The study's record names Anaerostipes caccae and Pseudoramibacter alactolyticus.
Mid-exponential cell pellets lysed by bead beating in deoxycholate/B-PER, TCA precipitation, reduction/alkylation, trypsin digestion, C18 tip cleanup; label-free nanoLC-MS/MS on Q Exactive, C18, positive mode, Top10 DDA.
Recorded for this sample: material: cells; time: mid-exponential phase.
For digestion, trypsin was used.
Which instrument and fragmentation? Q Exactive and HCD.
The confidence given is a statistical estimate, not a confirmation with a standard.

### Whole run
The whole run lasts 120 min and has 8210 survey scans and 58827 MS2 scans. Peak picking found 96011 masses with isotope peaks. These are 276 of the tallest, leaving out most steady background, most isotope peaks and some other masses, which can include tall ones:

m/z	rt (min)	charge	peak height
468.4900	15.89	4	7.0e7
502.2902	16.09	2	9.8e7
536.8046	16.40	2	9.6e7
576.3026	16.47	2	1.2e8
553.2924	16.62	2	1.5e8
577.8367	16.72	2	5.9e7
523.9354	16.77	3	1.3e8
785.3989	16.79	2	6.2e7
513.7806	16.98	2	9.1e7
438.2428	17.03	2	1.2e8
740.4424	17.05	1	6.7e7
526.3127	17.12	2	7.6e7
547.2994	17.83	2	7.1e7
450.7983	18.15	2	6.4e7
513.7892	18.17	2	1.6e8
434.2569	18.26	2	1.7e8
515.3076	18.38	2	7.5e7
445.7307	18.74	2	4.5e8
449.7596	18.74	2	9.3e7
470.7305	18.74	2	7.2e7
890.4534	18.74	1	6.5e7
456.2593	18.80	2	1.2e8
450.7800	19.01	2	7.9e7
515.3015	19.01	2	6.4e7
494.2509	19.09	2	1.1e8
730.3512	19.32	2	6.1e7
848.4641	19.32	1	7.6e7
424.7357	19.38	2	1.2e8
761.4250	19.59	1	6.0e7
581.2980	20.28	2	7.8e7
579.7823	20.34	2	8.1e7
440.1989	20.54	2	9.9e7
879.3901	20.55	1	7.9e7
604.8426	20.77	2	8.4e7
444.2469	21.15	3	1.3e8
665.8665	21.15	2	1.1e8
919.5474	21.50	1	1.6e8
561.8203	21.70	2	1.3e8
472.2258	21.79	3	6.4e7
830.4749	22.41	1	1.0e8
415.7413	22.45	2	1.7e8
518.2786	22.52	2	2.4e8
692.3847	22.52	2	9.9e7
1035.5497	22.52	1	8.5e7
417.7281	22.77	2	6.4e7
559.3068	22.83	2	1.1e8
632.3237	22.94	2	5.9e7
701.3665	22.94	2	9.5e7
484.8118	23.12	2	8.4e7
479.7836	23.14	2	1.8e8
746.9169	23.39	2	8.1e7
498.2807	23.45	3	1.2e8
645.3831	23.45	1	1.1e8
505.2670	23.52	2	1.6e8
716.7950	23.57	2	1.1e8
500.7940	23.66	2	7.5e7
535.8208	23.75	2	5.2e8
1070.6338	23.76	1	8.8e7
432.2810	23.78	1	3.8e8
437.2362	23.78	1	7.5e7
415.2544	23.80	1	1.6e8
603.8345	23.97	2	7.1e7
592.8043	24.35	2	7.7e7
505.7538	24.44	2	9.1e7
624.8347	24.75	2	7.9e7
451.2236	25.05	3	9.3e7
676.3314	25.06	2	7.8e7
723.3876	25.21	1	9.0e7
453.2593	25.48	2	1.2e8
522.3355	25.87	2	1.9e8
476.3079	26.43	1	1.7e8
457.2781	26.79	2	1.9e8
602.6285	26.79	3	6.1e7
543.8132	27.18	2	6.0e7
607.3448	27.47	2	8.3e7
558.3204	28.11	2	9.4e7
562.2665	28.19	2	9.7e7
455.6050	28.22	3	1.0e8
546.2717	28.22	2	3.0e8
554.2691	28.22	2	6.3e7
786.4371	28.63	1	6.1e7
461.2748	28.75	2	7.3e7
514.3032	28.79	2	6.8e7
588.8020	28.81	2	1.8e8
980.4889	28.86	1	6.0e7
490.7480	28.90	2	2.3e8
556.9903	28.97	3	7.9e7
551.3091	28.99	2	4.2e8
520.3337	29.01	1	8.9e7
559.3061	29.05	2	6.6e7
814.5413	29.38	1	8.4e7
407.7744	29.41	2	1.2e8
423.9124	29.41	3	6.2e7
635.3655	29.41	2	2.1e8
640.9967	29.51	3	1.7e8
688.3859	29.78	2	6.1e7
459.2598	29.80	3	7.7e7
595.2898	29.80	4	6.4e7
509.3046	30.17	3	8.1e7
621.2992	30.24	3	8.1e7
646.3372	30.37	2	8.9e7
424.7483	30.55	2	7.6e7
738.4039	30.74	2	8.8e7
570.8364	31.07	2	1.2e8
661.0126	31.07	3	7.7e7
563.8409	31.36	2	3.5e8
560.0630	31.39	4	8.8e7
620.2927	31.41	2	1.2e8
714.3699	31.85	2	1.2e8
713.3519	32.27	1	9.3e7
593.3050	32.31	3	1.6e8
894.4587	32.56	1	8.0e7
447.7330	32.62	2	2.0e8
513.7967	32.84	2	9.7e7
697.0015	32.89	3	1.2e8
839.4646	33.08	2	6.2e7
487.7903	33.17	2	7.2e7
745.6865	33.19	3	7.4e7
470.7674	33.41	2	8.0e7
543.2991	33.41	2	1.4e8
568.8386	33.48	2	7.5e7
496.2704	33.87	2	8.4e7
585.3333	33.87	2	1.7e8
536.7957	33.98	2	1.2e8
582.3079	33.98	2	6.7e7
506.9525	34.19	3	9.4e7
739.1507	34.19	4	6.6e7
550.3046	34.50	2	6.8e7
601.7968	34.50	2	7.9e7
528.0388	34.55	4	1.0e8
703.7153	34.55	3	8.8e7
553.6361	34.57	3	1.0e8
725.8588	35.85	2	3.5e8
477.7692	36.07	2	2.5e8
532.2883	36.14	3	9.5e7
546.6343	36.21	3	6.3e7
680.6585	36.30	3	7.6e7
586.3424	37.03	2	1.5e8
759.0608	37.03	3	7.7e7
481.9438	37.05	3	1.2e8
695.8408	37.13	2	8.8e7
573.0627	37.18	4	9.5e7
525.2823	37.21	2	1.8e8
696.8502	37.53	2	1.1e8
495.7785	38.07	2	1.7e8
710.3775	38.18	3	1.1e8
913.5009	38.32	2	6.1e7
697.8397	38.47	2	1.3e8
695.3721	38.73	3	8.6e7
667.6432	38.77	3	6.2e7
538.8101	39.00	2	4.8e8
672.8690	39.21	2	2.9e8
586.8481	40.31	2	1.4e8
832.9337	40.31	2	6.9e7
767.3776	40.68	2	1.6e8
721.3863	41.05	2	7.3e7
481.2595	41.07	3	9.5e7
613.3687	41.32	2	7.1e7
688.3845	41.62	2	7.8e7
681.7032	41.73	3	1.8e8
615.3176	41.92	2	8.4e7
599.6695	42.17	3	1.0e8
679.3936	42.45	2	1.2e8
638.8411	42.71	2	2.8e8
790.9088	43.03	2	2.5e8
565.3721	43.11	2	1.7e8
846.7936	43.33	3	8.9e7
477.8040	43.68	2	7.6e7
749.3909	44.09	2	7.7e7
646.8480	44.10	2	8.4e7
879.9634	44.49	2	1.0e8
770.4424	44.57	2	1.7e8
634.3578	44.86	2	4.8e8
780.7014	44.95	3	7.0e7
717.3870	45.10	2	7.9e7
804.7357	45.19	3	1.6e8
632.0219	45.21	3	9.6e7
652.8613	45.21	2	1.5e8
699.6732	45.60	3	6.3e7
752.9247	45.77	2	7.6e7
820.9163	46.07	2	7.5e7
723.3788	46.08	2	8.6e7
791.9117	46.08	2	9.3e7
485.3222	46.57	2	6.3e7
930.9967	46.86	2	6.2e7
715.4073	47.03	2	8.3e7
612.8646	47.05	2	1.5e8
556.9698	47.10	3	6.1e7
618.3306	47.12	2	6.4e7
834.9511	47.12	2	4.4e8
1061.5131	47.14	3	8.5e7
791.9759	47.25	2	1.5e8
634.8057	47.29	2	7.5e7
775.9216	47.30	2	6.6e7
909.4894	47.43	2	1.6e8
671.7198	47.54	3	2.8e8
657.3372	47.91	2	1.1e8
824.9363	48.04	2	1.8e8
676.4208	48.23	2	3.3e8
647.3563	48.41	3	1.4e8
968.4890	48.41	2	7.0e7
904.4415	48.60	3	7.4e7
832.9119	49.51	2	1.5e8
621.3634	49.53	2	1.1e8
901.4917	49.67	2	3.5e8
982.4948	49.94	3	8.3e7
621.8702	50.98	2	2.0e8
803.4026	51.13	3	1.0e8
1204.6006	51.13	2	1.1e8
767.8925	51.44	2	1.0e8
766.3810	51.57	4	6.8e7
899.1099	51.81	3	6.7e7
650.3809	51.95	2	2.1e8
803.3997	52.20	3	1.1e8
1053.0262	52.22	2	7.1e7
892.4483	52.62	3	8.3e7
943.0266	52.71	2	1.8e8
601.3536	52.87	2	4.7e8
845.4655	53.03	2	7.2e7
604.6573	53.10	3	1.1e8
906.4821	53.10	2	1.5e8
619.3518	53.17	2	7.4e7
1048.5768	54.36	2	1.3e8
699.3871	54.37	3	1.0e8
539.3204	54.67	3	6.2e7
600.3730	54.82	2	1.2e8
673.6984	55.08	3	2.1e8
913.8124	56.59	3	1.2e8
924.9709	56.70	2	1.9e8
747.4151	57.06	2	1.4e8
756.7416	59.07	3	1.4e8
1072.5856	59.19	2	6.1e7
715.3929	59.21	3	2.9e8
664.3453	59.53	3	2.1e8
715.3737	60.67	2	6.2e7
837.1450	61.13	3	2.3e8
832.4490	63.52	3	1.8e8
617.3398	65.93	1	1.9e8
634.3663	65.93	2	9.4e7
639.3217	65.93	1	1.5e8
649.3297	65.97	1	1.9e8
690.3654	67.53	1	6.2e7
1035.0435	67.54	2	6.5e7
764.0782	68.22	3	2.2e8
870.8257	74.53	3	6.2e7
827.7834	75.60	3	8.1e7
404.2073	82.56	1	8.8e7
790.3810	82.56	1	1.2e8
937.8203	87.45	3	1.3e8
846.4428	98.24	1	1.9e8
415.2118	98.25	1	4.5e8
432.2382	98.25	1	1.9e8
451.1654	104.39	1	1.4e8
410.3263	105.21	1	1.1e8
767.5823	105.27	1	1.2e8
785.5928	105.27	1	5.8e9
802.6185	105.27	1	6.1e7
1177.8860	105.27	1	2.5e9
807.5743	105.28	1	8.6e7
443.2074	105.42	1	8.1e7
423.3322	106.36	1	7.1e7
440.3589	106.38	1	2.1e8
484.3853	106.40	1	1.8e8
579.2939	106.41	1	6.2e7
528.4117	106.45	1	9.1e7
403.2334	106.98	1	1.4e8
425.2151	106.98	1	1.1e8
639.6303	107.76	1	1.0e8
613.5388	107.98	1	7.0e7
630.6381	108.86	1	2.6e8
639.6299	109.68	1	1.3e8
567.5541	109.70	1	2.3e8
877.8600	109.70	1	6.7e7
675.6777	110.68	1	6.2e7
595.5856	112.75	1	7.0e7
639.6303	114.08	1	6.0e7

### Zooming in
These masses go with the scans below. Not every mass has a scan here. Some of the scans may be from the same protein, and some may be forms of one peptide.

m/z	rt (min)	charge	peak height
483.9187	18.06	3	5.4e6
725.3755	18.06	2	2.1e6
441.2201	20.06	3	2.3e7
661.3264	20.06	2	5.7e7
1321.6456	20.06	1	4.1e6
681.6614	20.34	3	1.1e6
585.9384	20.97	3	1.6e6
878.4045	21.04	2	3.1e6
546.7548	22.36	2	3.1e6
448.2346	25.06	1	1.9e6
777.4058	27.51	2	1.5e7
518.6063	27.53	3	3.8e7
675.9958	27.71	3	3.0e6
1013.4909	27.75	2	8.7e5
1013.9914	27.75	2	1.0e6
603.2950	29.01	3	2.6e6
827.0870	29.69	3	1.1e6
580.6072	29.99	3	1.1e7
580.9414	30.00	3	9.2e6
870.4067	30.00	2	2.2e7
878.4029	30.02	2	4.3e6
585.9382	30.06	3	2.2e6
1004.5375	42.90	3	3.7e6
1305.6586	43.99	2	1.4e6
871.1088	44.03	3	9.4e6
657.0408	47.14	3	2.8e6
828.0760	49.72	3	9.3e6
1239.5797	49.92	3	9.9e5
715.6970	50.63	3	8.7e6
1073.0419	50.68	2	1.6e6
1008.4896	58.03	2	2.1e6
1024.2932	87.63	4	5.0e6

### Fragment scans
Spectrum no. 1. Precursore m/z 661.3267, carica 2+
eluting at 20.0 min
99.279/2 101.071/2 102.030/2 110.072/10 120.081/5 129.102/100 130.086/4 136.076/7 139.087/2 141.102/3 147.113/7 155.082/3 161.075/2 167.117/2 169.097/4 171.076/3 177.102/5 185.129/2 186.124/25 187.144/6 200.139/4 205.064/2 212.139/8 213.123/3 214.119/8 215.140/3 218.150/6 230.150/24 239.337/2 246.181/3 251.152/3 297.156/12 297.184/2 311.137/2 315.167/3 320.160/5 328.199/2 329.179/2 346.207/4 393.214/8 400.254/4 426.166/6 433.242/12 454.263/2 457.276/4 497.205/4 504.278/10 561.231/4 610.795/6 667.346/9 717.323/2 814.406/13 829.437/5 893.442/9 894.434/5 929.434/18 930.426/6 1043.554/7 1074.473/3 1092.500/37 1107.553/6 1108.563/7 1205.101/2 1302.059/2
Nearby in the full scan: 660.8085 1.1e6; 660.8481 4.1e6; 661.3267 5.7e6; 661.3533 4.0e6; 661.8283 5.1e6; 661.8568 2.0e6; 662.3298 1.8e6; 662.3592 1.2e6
First choice: TKYDFYASQAK
Probability: 0.99
Matched peaks: 129.102: y1-H2O | 1092.500: y9 | 230.150: b2 | 929.434: y8 | 814.406: y7 | 433.242: y4 | 504.278: y5 | 667.346: y6 | 393.214: b3 | 212.139: b2-H2O | 136.076: Y immonium | 147.113: y1 | 426.166: int(YDF) | 610.795: y10++ | 218.150: y2 | 120.081: F immonium | 130.086: y1-NH3 | 346.207: y3 | 497.205: int(DFYA) | 200.139: y2-H2O | 213.123: b2-NH3 | 1074.473: y9-H2O | 328.199: y3-H2O | 329.179: y3-NH3 | 101.071: Q immonium

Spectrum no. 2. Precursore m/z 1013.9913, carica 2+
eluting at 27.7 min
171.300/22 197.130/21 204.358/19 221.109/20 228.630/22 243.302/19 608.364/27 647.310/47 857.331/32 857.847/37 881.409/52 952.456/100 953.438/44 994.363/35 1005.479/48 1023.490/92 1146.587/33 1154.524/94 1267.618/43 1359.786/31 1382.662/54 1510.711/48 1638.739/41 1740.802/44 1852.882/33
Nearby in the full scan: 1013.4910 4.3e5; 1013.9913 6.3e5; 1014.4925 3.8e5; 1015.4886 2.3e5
First choice: GTKTEQNLMAAYAGESQAR at M+1
Probability: 0.85
Matched peaks: 952.456: y9 | 1154.524: y11 | 1023.490: y10 | 881.409: y8 | 1005.479: y10-H2O | 647.310: y6 | 1267.618: y12 | 1638.739: y15

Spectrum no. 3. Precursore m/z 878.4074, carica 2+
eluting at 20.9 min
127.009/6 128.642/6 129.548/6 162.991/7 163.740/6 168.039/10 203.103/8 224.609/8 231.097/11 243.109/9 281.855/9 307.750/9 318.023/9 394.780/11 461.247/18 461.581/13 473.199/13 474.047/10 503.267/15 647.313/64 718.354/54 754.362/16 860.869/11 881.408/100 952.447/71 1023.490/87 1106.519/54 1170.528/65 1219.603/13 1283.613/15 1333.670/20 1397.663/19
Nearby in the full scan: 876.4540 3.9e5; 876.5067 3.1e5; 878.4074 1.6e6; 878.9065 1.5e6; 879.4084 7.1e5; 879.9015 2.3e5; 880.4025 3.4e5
First choice: TEQNLM[Oxidation]AAYAGESQAR
Probability: 0.99
Matched peaks: 881.408: y8 | 1023.490: y10 | 952.447: y9 | 1170.528: y11 | 647.313: y6 | 718.354: y7 | 1397.663: y13 | 461.247: y4 | 754.362: y14-H2O++ | 1283.613: y12 | 473.199: b4 | 231.097: b2 | 243.109: int(QN) | 203.103: a2

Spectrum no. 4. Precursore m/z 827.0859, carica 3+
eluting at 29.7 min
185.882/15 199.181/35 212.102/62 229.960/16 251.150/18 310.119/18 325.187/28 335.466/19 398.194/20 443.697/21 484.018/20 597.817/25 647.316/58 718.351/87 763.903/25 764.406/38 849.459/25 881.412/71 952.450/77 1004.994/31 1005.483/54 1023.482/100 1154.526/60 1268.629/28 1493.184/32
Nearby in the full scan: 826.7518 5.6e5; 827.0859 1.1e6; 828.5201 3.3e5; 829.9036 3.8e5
First choice: PNLKGTKTEQNLMAAYAGESQAR at M+1
Probability: 0.85
Matched peaks: 1023.482: y10 | 718.351: y7 | 952.450: y9 | 881.412: y8 | 212.102: b2 | 1154.526: y11 | 647.316: y6 | 1005.483: y10-H2O | 764.406: b14++ isotope | 325.187: b3 | 597.817: b11-NH3++ | 763.903: b14++

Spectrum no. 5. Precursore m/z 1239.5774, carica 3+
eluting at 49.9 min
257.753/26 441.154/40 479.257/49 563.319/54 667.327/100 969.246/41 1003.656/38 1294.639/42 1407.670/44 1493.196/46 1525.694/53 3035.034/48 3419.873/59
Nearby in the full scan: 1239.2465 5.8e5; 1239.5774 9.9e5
First choice: LLHDGMPSTEVNLKDAAAGENFEWTDM[Oxidation]YPTFAK at M+2
Probability: 0.35
Also possible: LLHDGMPSTEVNLKDAAAGENFEW[Oxidation]TDMYPTFAK at M+2, 0.10; LLHDGMPSTEVNLKDAAAGEN[Deamidated]FEWTDM[Oxidation]YPTFAK at M+1, 0.05
Matched peaks (best match): 667.327: b6 | 563.319: y5 | 479.257: b4 | 1407.670: b13 | 441.154: int(HDGM)

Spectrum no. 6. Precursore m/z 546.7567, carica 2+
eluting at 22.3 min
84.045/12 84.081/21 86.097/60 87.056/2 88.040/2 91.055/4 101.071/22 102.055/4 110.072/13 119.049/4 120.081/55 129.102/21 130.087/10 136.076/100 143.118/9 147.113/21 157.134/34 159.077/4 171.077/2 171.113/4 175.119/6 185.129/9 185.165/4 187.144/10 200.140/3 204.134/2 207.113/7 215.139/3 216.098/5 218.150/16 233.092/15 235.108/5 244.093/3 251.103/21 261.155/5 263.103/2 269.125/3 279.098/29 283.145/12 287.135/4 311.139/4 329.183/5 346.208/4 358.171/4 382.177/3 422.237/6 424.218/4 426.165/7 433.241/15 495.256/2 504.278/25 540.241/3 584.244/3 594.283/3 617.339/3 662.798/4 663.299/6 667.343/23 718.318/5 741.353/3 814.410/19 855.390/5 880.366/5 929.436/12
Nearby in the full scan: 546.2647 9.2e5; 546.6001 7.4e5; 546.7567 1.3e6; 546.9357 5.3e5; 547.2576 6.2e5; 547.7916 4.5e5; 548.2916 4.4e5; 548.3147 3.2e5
Compared with scan 1, the neutral mass is about 229.14 Da lighter. Recurring here: scan 1's y1, y2, y3, y4, y5, y6, y7 and y8.
First choice: YDFYASQAK
Probability: 0.99
Matched peaks: 136.076: Y immonium | 120.081: F immonium | 279.098: b2 | 504.278: y5 | 667.343: y6 | 101.071: Q immonium | 147.113: y1 | 251.103: a2 | 84.081: K-NH3 immonium | 129.102: y1-H2O | 814.410: y7 | 218.150: y2 | 433.241: y4 | 929.436: y8 | 283.145: int(FY-CO) | 84.045: Q-NH3 immonium | 130.087: y1-NH3 | 207.113: int(YA-CO) | 426.165: b3 | 235.108: int(YA) | 329.183: y3-NH3 | 216.098: int(SQ) | 311.139: int(FY) | 287.135: int(ASQ) | 346.208: y3 | 358.171: int(ASQA) | 159.077: int(AS) | 200.140: y2-H2O | 382.177: int(FYA) | 269.125: int(ASQ-H2O) | 88.040: D immonium | 263.103: int(DF)

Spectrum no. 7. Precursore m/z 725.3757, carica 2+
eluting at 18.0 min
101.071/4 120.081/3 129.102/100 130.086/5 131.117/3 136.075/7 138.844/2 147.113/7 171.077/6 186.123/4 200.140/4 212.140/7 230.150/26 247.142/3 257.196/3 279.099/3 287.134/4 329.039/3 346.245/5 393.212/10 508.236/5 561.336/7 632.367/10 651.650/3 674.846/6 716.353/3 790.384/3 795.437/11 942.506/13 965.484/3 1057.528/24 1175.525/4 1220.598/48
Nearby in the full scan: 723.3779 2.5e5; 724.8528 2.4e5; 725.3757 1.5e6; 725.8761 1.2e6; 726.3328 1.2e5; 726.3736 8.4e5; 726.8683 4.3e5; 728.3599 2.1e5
Compared with scan 1, this peptide measures about 128.10 Da heavier. The peaks in common include scan 1's b2, b3 and y1. Shifted by that mass: that scan's y2 to 346.245 (y3 here), y4 to 561.336 (y5 here), y5 to 632.367 (y6 here), y6 to 795.437 (y7 here), y7 to 942.506 (y8 here).
First choice: TKYDFYASQAKK
Probability: 0.99
Matched peaks: 129.102: y1-H2O | 1220.598: y10 | 230.150: b2 | 1057.528: y9 | 942.506: y8 | 795.437: y7 | 632.367: y6 | 393.212: b3 | 136.075: Y immonium | 212.140: b2-H2O | 147.113: y1 | 561.336: y5 | 674.846: y11++ | 508.236: b4 | 346.245: y3 | 130.086: y1-NH3 | 200.140: int(AK) | 101.071: Q immonium | 287.134: int(ASQ) | 1175.525: b10 | 120.081: F immonium | 257.196: y2-H2O | 279.099: int(YD)

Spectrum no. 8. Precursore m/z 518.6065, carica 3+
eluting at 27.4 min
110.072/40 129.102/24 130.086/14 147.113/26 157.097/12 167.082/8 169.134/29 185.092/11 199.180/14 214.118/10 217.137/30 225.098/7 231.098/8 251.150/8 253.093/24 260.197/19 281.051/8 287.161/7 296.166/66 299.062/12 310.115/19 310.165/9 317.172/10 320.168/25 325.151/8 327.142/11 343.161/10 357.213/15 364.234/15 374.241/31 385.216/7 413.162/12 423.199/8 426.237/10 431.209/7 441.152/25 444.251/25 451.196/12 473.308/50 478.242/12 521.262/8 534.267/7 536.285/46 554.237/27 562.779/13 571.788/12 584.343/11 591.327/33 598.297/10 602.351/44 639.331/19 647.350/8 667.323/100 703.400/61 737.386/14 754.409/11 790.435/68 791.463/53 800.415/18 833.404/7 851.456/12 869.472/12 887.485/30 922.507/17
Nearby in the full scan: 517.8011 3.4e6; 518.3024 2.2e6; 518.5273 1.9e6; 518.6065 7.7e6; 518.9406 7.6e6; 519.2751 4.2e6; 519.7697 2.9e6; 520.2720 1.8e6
First choice: LLHDGMPSTEVNLK
Probability: 0.99
Matched peaks: 667.323: b6 | 790.435: y7 | 703.400: y6 | 473.308: y4 | 536.285: b5 | 602.351: y5 | 110.072: H immonium | 374.241: y3 | 887.485: y8 | 147.113: y1 | 441.152: int(HDGM) | 253.093: int(HD) | 129.102: y1-H2O | 639.331: a6 | 260.197: y2 | 310.115: int(HDG) | 364.234: b3 | 357.213: y3-NH3 | 130.086: y1-NH3 | 199.180: a2 | 157.097: int(PS-CO) | 869.472: y8-H2O | 584.343: y5-H2O | 185.092: int(PS) | 214.118: int(VN) | 343.161: int(EVN) | 423.199: int(LHDG) | 325.151: int(EVN-H2O) | 231.098: int(TE) | 251.150: int(LH) | 167.082: int(PS-H2O) | 225.098: int(HD-CO) | 833.404: b8-H2O

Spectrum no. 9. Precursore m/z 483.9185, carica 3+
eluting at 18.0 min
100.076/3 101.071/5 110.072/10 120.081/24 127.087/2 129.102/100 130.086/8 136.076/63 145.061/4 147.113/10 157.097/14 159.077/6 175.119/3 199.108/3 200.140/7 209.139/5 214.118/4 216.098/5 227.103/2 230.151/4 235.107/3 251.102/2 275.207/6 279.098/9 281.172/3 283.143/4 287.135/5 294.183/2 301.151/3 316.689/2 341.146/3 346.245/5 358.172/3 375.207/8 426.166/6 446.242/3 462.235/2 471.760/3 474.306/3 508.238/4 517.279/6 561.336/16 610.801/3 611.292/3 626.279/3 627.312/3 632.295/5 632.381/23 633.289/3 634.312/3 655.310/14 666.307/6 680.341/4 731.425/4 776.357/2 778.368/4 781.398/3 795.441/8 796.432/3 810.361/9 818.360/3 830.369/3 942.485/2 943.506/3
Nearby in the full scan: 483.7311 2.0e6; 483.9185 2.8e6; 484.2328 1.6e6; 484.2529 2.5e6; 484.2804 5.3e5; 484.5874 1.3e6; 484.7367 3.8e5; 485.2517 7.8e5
The same neutral mass as scan 7, in a different charge state and at about the same time. The peaks in common include scan 7's b2, b4, y1, y3, y5, y6 and y7.
First choice: TKYDFYASQAKK
Probability: 0.99
Matched peaks: 129.102: y1-H2O | 136.076: Y immonium | 120.081: F immonium | 632.381: y6 | 561.336: y5 | 655.310: b5 | 147.113: y1 | 279.098: int(YD) | 375.207: b3-H2O | 130.086: y1-NH3 | 795.441: y7 | 200.140: int(AK) | 159.077: int(AS) | 275.207: y2 | 426.166: int(YDF) | 101.071: Q immonium | 287.135: int(ASQ) | 346.245: y3 | 216.098: int(SQ) | 230.151: b2 | 508.238: b4 | 281.172: y5++ | 471.760: y8++ | 358.172: int(ASQA) | 610.801: y10++ | 474.306: y4 | 235.107: int(YA) | 818.360: b6 | 627.312: a5 | 251.102: int(YD-CO) | 316.689: y6++

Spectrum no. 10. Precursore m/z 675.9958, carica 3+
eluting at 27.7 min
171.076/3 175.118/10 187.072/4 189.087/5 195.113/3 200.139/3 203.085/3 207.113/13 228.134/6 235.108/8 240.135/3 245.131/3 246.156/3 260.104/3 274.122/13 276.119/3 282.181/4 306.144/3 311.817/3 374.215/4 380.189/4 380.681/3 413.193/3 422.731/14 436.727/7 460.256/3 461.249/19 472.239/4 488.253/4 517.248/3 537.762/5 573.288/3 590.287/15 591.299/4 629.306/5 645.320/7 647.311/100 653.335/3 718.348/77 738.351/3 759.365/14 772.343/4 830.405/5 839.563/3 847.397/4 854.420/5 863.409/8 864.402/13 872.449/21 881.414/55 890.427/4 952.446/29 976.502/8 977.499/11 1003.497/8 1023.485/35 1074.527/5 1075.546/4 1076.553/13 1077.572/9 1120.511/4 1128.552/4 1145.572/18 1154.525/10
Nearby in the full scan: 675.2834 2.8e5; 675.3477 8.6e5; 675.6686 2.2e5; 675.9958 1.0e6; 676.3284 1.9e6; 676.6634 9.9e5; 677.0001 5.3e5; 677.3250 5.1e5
Relative to scan 3, the neutral mass is about 270.17 Da heavier. Shared peaks include scan 3's y4, y6, y7, y8, y9 and y10.
First choice: GTKTEQNLMAAYAGESQAR
Probability: 0.99
Matched peaks: 647.311: y6 | 718.348: y7 | 881.414: y8 | 1023.485: y10 | 952.446: y9 | 872.449: b8 | 461.249: y4 | 1145.572: b11 | 590.287: y5 | 759.365: b7 | 274.122: int(MAA) | 207.113: int(AY-CO) | 1154.525: y11 | 175.118: y1 | 235.108: int(AY) | 1003.497: b9 | 863.409: y8-H2O | 645.320: b6 | 436.727: b8++ | 228.134: int(NL) | 629.306: y6-H2O | 1074.527: b10 | 537.762: b10++ | 374.215: y3 | 380.189: b7++ | 1128.552: b11-NH3 | 187.072: int(GE) | 200.139: int(NL-CO) | 203.085: int(MA) | 306.144: int(AAY) | 573.288: b11++ | 245.131: int(LM) | 246.156: y2

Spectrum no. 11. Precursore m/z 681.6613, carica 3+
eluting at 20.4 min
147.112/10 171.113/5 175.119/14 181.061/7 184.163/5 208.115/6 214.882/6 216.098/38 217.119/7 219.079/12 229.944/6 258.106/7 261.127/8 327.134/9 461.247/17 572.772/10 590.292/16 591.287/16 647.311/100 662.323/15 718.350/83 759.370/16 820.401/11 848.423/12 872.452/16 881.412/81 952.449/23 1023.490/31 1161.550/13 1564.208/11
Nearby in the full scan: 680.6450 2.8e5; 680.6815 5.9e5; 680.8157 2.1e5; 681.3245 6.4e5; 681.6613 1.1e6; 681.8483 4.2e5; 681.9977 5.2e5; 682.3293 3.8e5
First choice: GTKTEQNLM[Oxidation]AAYAGESQAR at M+1
Probability: 0.99
Matched peaks: 647.311: y6 | 718.350: y7 | 881.412: y8 | 216.098: int(SQ) | 1023.490: y10 | 952.449: y9 | 461.247: y4 | 590.292: y5 | 759.370: b7 | 872.452: b8 | 662.323: y18+++ | 175.119: y1 | 1161.550: b11 | 219.079: int(M[Oxidation]A) | 572.772: b11-NH3++ | 261.127: int(LM[Oxidation])

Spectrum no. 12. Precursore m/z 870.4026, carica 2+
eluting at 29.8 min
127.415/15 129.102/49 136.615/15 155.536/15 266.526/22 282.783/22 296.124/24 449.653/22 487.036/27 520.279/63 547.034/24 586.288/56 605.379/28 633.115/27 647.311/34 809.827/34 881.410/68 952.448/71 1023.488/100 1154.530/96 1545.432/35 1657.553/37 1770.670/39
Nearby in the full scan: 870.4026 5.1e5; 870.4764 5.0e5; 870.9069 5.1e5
Against scan 3, this peptide measures about 16.01 Da lighter. Recurring here: scan 3's y6, y8, y9 and y10. Shifted by that mass: that scan's y11 to 1154.530.
First choice: TEQNLMAAYAGESQAR
Probability: 0.90
Matched peaks: 1023.488: y10 | 1154.530: y11 | 952.448: y9 | 881.410: y8 | 586.288: b5 | 647.311: y6

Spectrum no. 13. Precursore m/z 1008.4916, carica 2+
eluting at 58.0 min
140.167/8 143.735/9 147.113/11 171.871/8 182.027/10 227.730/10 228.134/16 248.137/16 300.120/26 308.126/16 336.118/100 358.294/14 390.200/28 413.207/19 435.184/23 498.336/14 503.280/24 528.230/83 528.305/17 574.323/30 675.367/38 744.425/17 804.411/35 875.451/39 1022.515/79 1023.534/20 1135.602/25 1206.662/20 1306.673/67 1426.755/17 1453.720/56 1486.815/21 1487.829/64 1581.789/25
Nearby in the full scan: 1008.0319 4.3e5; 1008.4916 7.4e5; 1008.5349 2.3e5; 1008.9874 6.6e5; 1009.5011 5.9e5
First choice: DGYVQFGNIFAETALNEK
Probability: 0.99
Matched peaks: 336.118: b3 | 1022.515: y9 | 1306.673: y12 | 1453.720: y13 | 875.451: y8 | 675.367: y6 | 804.411: y7 | 574.323: y5 | 390.200: y3 | 1135.602: y10 | 1581.789: y14 | 503.280: y4 | 435.184: b4 | 228.134: int(VQ) | 308.126: a3 | 147.113: y1

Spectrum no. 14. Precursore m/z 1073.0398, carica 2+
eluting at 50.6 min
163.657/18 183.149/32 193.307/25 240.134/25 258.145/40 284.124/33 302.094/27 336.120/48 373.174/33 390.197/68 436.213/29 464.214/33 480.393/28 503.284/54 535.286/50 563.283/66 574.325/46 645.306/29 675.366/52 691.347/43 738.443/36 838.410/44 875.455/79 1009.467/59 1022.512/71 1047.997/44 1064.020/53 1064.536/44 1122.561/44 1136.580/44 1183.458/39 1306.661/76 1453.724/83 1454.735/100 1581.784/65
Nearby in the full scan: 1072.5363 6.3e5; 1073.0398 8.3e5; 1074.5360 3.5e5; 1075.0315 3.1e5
First choice: KDGYVQFGNIFAETALNEK at M+1
Probability: 0.99
Matched peaks: 1454.735: y13 isotope | 1453.724: y13 | 875.455: y8 | 1306.661: y12 | 1022.512: y9 | 390.197: y3 | 563.283: b5 | 1581.784: y14 | 1009.467: b9 | 503.284: y4 | 1064.020: precursor-NH3++ | 675.366: y6 | 535.286: a5 | 336.120: int(DGY) | 574.325: y5 | 838.410: b7 | 1122.561: b10 | 691.347: b6 | 258.145: y2-H2O | 464.214: b4 | 284.124: b3-NH3 | 373.174: y3-NH3

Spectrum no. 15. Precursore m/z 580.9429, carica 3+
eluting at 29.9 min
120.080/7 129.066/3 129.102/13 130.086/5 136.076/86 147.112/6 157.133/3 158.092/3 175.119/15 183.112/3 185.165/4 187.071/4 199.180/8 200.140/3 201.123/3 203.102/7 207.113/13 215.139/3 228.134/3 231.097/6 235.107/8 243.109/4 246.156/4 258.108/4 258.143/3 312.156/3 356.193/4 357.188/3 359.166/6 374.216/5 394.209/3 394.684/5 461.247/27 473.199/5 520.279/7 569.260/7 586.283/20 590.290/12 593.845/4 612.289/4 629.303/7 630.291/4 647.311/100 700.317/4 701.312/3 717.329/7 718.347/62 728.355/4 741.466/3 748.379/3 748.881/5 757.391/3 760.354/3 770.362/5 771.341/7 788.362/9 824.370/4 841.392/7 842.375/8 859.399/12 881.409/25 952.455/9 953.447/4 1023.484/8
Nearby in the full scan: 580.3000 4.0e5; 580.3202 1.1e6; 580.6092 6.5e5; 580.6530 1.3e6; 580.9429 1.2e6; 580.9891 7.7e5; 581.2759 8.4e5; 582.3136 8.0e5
First choice: TEQNLMAAYAGESQAR at M+1
Probability: 0.99
Matched peaks: 647.311: y6 | 136.076: Y immonium | 718.347: y7 | 461.247: y4 | 881.409: y8 | 586.283: b5 | 175.119: y1 | 207.113: int(AY-CO) | 590.290: y5 | 859.399: b8 | 952.455: y9 | 788.362: b7 | 842.375: b8-NH3 | 1023.484: y10 | 235.107: int(AY) | 717.329: b6 | 841.392: b8-H2O | 203.102: a2 | 569.260: b5-NH3 | 771.341: b7-NH3 | 629.303: y6-H2O | 231.097: b2 | 473.199: b4 | 374.216: y3 | 187.071: int(GE) | 356.193: int(QNL) | 258.108: int(EQ) | 243.109: int(QN) | 246.156: y2 | 200.140: int(NL-CO) | 158.092: y1-NH3 | 228.134: int(NL) | 129.066: int(AG) | 357.188: y3-NH3

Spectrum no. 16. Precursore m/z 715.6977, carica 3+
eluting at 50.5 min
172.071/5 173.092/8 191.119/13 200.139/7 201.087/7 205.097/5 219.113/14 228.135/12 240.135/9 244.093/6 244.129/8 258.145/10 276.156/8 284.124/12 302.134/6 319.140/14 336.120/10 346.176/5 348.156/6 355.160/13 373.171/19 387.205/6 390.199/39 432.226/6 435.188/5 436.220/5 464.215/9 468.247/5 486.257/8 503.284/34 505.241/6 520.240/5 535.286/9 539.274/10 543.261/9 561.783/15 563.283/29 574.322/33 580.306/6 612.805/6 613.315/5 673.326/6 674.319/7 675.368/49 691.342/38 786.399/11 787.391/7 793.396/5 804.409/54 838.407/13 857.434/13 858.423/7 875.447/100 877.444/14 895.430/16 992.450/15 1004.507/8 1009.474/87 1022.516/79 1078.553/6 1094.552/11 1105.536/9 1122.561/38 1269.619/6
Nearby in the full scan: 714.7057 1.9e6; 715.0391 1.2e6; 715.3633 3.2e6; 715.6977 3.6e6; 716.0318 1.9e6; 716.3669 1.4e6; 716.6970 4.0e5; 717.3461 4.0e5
First choice: KDGYVQFGNIFAETALNEK at M+1
Probability: 0.99
Matched peaks: 875.447: y8 | 1009.474: b9 | 1022.516: y9 | 804.409: y7 | 675.368: y6 | 390.199: y3 | 1122.561: b10 | 691.342: b6 | 503.284: y4 | 574.322: y5 | 563.283: b5 | 373.171: y3-NH3 | 895.430: b8 | 561.783: b10++ | 992.450: b9-NH3 | 319.140: int(FGN) | 219.113: int(FA) | 857.434: y8-H2O | 838.407: b7 | 191.119: int(FA-CO) | 228.135: int(VQ) | 284.124: b3-NH3 | 786.399: y7-H2O | 258.145: y2-H2O | 336.120: int(DGY) | 1105.536: b10-NH3 | 535.286: a5 | 464.215: b4 | 1004.507: y9-H2O | 486.257: y4-NH3 | 276.156: y2 | 173.092: int(TA) | 244.129: b2 | 674.319: b6-NH3 | 787.391: y7-NH3 | 200.139: int(VQ-CO) | 201.087: int(AE) | 858.423: y8-NH3 | 244.093: int(NE) | 432.226: int(VQFG) | 302.134: int(AET) | 673.326: b6-H2O | 1269.619: b11 | 348.156: int(FAE) | 505.241: b9++ | 172.071: int(GN) | 436.220: a4 | 346.176: b6++ | 435.188: int(DGYV) | 205.097: int(FG)

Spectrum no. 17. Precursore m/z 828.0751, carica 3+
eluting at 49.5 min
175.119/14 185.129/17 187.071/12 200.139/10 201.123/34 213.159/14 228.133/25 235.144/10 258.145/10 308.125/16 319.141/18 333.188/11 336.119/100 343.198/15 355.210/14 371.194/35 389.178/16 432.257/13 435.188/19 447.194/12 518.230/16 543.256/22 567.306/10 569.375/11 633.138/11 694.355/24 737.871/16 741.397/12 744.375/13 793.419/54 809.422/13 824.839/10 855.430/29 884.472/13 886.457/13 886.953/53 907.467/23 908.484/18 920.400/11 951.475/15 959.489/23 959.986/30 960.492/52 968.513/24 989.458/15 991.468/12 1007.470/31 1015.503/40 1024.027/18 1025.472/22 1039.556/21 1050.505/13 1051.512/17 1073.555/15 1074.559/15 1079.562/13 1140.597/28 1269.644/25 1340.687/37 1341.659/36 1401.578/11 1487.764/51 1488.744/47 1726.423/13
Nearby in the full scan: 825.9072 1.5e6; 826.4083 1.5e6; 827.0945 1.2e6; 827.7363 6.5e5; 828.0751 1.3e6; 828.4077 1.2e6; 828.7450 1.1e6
First choice: DGYVQFGNIFAETALNEKEHAK at M+1
Probability: 0.99
Matched peaks: 336.119: b3 | 886.953: y16++ isotope | 960.492: y17++ isotope | 1487.764: y13 | 1015.503: y18-NH3++ | 1340.687: y12 | 371.194: y6++ | 201.123: y2-NH3 | 959.986: y17++ | 855.430: y7 | 1140.597: y10 | 1269.644: y11 | 228.133: int(VQ) | 968.513: y8 | 1039.556: y9 | 435.188: b4 | 319.141: int(FGN) | 1024.027: y18++ | 185.129: int(AL) | 308.125: a3 | 951.475: y8-NH3 | 1073.555: y19++ | 355.210: y3 | 744.375: y13++ | 886.457: y16++ | 741.397: y6 | 200.139: y2-H2O | 258.145: int(EK)

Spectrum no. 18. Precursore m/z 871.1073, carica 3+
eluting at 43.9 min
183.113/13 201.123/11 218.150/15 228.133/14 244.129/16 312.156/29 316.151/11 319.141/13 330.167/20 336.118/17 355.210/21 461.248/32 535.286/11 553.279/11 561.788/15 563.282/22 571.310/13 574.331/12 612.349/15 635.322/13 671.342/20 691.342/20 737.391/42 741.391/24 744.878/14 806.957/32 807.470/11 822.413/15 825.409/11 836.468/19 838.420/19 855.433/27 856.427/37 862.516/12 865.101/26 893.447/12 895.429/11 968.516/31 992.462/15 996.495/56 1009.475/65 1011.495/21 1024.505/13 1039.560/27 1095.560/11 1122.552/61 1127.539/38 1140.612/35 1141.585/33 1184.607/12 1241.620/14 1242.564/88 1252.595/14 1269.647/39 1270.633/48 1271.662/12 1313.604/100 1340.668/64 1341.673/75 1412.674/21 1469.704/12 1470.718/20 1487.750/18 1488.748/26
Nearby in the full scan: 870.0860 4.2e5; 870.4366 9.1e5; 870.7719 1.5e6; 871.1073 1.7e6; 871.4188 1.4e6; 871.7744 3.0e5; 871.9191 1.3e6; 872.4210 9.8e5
First choice: KDGYVQFGNIFAETALNEKEHAK at M+2
Probability: 0.65
Also possible: KDGYVQFGNIFAETALN[Deamidated]EKEHAK at M+1, 0.35
A deamidated peptide is hard to tell from a heavier isotope of the unmodified one.
Matched peaks (best match): 1341.673: b12 isotope | 1009.475: b9 | 1340.668: b12 | 1122.552: b10 | 1140.612: y10 | 968.516: y8 | 855.433: y7 | 1039.560: y9 | 1488.748: y13 isotope | 741.391: y6 | 563.282: b5 | 355.210: y3 | 1470.718: y13-NH3 | 691.342: b6 | 838.420: b7 | 1487.750: y13 | 336.118: int(DGY) | 244.129: b2 | 218.150: y2 | 612.349: y5 | 992.462: b9-NH3 | 561.788: b10++ | 1252.595: b11-NH3 | 319.141: int(FGN) | 635.322: b11++ | 1469.704: b13 | 895.429: b8 | 535.286: a5 | 201.123: y2-NH3

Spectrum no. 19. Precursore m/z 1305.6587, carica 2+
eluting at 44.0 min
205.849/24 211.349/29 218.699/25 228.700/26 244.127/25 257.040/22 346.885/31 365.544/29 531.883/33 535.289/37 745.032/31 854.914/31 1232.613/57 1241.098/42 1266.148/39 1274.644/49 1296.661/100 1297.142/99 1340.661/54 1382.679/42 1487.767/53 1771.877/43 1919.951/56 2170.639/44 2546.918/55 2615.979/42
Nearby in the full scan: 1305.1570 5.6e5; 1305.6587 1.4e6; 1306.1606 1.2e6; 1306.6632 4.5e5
First choice: KDGYVQFGNIFAETALNEKEHAK at M+1
Probability: 0.60
Matched peaks: 1296.661: precursor-NH3++ | 1232.613: y22-NH3++ | 1340.661: b12 | 1487.767: y13 | 1771.877: y16 | 1241.098: y22++ | 244.127: b2

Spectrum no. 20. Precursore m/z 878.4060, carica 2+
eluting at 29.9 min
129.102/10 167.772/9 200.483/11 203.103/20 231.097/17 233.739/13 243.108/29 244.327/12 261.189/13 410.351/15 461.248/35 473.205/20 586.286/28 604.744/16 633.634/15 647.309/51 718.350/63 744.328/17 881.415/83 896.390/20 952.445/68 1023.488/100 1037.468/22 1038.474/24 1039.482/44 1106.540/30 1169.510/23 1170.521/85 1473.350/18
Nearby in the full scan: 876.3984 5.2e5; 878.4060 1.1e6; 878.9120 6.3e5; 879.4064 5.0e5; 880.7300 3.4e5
Same precursor as scan 3, but 9 min later. Recurring here: scan 3's b4, y4, y6, y7, y8, y9, y10 and y11.
First choice: TEQNLM[Oxidation]AAYAGESQAR
Probability: 0.99
Matched peaks: 1023.488: y10 | 1170.521: y11 | 881.415: y8 | 952.445: y9 | 718.350: y7 | 647.309: y6 | 461.248: y4 | 243.108: int(QN) | 586.286: b5 | 1038.474: b9 | 473.205: b4 | 203.103: a2 | 231.097: b2

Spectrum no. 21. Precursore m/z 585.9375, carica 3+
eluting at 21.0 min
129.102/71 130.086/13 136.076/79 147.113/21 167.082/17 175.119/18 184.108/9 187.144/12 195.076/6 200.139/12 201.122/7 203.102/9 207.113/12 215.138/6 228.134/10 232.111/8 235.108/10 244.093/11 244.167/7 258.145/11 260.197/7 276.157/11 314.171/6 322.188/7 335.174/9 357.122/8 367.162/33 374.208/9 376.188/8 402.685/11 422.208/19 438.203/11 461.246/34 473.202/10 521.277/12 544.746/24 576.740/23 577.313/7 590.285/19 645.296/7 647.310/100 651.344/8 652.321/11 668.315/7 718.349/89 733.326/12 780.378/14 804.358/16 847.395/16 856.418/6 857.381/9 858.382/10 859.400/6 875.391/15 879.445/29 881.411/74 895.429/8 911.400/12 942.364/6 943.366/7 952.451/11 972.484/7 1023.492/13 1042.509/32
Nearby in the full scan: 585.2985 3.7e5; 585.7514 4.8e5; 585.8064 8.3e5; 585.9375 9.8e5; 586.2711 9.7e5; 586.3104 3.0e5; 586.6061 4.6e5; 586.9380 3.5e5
Same neutral mass as scan 20, at another charge, but 9 min earlier. The peaks in common include that scan's b4, y4, y6, y7, y8, y9 and y10.
First choice: TEQNLM[Oxidation]AAYAGESQAR
Probability: 0.99
Matched peaks: 647.310: y6 | 718.349: y7 | 136.076: Y immonium | 881.411: y8 | 461.246: y4 | 590.285: y5 | 175.119: y1 | 847.395: a8 | 804.358: b7 | 875.391: b8 | 1023.492: y10 | 207.113: int(AY-CO) | 200.139: int(NL-CO) | 733.326: b6 | 952.451: y9 | 473.202: b4 | 235.108: int(AY) | 858.382: b8-H2O isotope | 228.134: int(NL) | 857.381: b8-H2O | 203.102: a2 | 374.208: y3

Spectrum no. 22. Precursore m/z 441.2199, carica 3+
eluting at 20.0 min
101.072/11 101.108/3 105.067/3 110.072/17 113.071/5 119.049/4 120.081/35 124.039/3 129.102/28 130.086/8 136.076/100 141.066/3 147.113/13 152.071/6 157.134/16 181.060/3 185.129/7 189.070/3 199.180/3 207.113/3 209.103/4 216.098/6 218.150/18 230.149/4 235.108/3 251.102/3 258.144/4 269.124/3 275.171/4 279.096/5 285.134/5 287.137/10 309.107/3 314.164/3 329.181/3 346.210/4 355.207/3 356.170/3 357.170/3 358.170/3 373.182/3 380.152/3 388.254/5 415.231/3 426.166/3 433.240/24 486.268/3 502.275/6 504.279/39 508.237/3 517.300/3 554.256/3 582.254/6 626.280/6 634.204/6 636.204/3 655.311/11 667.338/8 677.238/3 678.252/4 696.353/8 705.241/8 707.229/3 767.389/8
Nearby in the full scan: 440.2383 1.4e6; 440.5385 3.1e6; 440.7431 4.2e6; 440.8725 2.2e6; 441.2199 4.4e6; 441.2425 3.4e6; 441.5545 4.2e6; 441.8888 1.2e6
The same neutral mass as scan 1, in a different charge state and at about the same time. Shared peaks include that scan's b2, y1, y2, y3, y4, y5 and y6.
First choice: TKYDFYASQAK
Probability: 0.99
Matched peaks: 136.076: Y immonium | 504.279: y5 | 120.081: F immonium | 129.102: y1-H2O | 433.240: y4 | 218.150: y2 | 147.113: y1 | 101.072: Q immonium | 655.311: b5 | 287.137: int(ASQ) | 130.086: y1-NH3 | 667.338: y6 | 216.098: int(SQ) | 279.096: int(YD) | 230.149: b2 | 346.210: y3 | 207.113: int(YA-CO) | 358.170: int(ASQA) | 329.181: y3-NH3 | 486.268: y5-H2O | 508.237: b4 | 235.108: int(YA) | 251.102: int(YD-CO) | 415.231: y4-H2O | 426.166: int(YDF) | 101.108: K immonium | 269.124: int(ASQ-H2O)

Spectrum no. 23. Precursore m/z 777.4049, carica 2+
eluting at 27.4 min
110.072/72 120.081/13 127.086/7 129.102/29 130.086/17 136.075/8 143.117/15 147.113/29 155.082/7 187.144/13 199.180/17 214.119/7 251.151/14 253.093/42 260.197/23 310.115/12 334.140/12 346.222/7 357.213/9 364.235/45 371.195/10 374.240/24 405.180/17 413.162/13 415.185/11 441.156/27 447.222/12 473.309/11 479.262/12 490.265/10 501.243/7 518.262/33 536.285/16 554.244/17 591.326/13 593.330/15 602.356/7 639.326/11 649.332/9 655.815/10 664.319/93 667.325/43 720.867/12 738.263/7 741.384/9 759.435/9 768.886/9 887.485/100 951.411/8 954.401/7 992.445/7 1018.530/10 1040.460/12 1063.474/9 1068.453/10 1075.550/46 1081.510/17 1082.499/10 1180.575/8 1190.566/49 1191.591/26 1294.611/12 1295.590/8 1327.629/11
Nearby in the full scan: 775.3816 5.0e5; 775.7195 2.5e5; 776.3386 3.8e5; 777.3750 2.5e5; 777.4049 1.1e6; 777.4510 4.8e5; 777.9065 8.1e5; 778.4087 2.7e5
The same neutral mass as scan 8, in a different charge state and at about the same time. Shared peaks include that scan's b5, b6, y1, y2, y3, y4, y5 and y8.
First choice: LLHDGMPSTEVNLK
Probability: 0.99
Matched peaks: 887.485: y8 | 664.319: y12++ | 110.072: H immonium | 1190.566: y11 | 1075.550: y10 | 364.235: b3 | 667.325: b6 | 253.093: int(HD) | 129.102: y1-H2O | 147.113: y1 | 441.156: int(HDGM) | 374.240: y3 | 260.197: y2 | 1081.510: b10 | 199.180: a2 | 130.086: y1-NH3 | 536.285: b5 | 251.151: int(LH) | 1294.611: b12 | 720.867: y13++ | 479.262: b4 | 310.115: int(HDG) | 415.185: int(PSTE) | 1327.629: y12 | 473.309: y4 | 639.326: a6 | 1018.530: y9 | 655.815: y12-NH3++ | 768.886: precursor-NH3++ | 357.213: y3-NH3 | 1180.575: b11 | 214.119: int(VN) | 602.356: y5 | 346.222: b3-H2O

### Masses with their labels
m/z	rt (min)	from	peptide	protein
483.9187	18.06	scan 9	TKYDFYASQAKK	Rubrerythrin (B0MH93)
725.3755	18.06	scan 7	TKYDFYASQAKK	Rubrerythrin (B0MH93)
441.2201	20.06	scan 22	TKYDFYASQAK	Rubrerythrin (B0MH93)
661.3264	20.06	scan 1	TKYDFYASQAK	Rubrerythrin (B0MH93)
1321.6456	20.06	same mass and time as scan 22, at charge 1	TKYDFYASQAK	Rubrerythrin (B0MH93)
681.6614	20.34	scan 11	GTKTEQNLM[Oxidation]AAYAGESQAR at M+1	Rubrerythrin (B0MH93)
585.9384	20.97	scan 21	TEQNLM[Oxidation]AAYAGESQAR	Rubrerythrin (B0MH93)
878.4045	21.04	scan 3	TEQNLM[Oxidation]AAYAGESQAR	Rubrerythrin (B0MH93)
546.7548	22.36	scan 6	YDFYASQAK	Rubrerythrin (B0MH93)
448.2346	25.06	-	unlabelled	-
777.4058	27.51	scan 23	LLHDGMPSTEVNLK	Rubrerythrin (B0MH93)
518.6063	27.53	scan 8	LLHDGMPSTEVNLK	Rubrerythrin (B0MH93)
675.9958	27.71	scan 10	GTKTEQNLMAAYAGESQAR	Rubrerythrin (B0MH93)
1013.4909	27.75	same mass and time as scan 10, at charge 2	GTKTEQNLMAAYAGESQAR	Rubrerythrin (B0MH93)
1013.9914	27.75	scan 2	GTKTEQNLMAAYAGESQAR at M+1	Rubrerythrin (B0MH93)
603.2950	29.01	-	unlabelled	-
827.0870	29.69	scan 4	PNLKGTKTEQNLMAAYAGESQAR at M+1	Rubrerythrin (B0MH93)
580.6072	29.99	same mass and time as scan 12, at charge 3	TEQNLMAAYAGESQAR	Rubrerythrin (B0MH93)
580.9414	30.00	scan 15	TEQNLMAAYAGESQAR at M+1	Rubrerythrin (B0MH93)
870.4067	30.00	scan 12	TEQNLMAAYAGESQAR	Rubrerythrin (B0MH93)
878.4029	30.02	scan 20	TEQNLM[Oxidation]AAYAGESQAR	Rubrerythrin (B0MH93)
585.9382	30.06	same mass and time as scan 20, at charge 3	TEQNLM[Oxidation]AAYAGESQAR	Rubrerythrin (B0MH93)
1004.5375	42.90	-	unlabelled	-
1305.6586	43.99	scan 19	KDGYVQFGNIFAETALNEKEHAK at M+1 (uncertain)	Rubrerythrin (B0MH93), if the peptide is right
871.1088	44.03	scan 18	KDGYVQFGNIFAETALNEKEHAK at M+2 (uncertain)	Rubrerythrin (B0MH93)
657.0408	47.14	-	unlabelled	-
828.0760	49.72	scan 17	DGYVQFGNIFAETALNEKEHAK at M+1	Rubrerythrin (B0MH93)
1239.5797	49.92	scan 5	LLHDGMPSTEVNLKDAAAGENFEWTDM[Oxidation]YPTFAK at M+2 (only a guess)	Rubrerythrin (B0MH93), if the peptide is right
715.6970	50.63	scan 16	KDGYVQFGNIFAETALNEK at M+1	Rubrerythrin (B0MH93)
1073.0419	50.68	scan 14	KDGYVQFGNIFAETALNEK at M+1	Rubrerythrin (B0MH93)
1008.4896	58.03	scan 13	DGYVQFGNIFAETALNEK	Rubrerythrin (B0MH93)
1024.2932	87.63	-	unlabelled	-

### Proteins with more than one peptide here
- Scans 1, 2, 3, 4, 6, 7, 8, 9, 10, 11, 12, 13, 14, 15, 16, 17, 18, 20, 21, 22 and 23: 11 peptides of Rubrerythrin (ANACAC_02855, B0MH93, Anaerostipes caccae). These scans cover residues 2-58 and 63-76 of its 179 residues. Scans 5 and 19 may belong here too.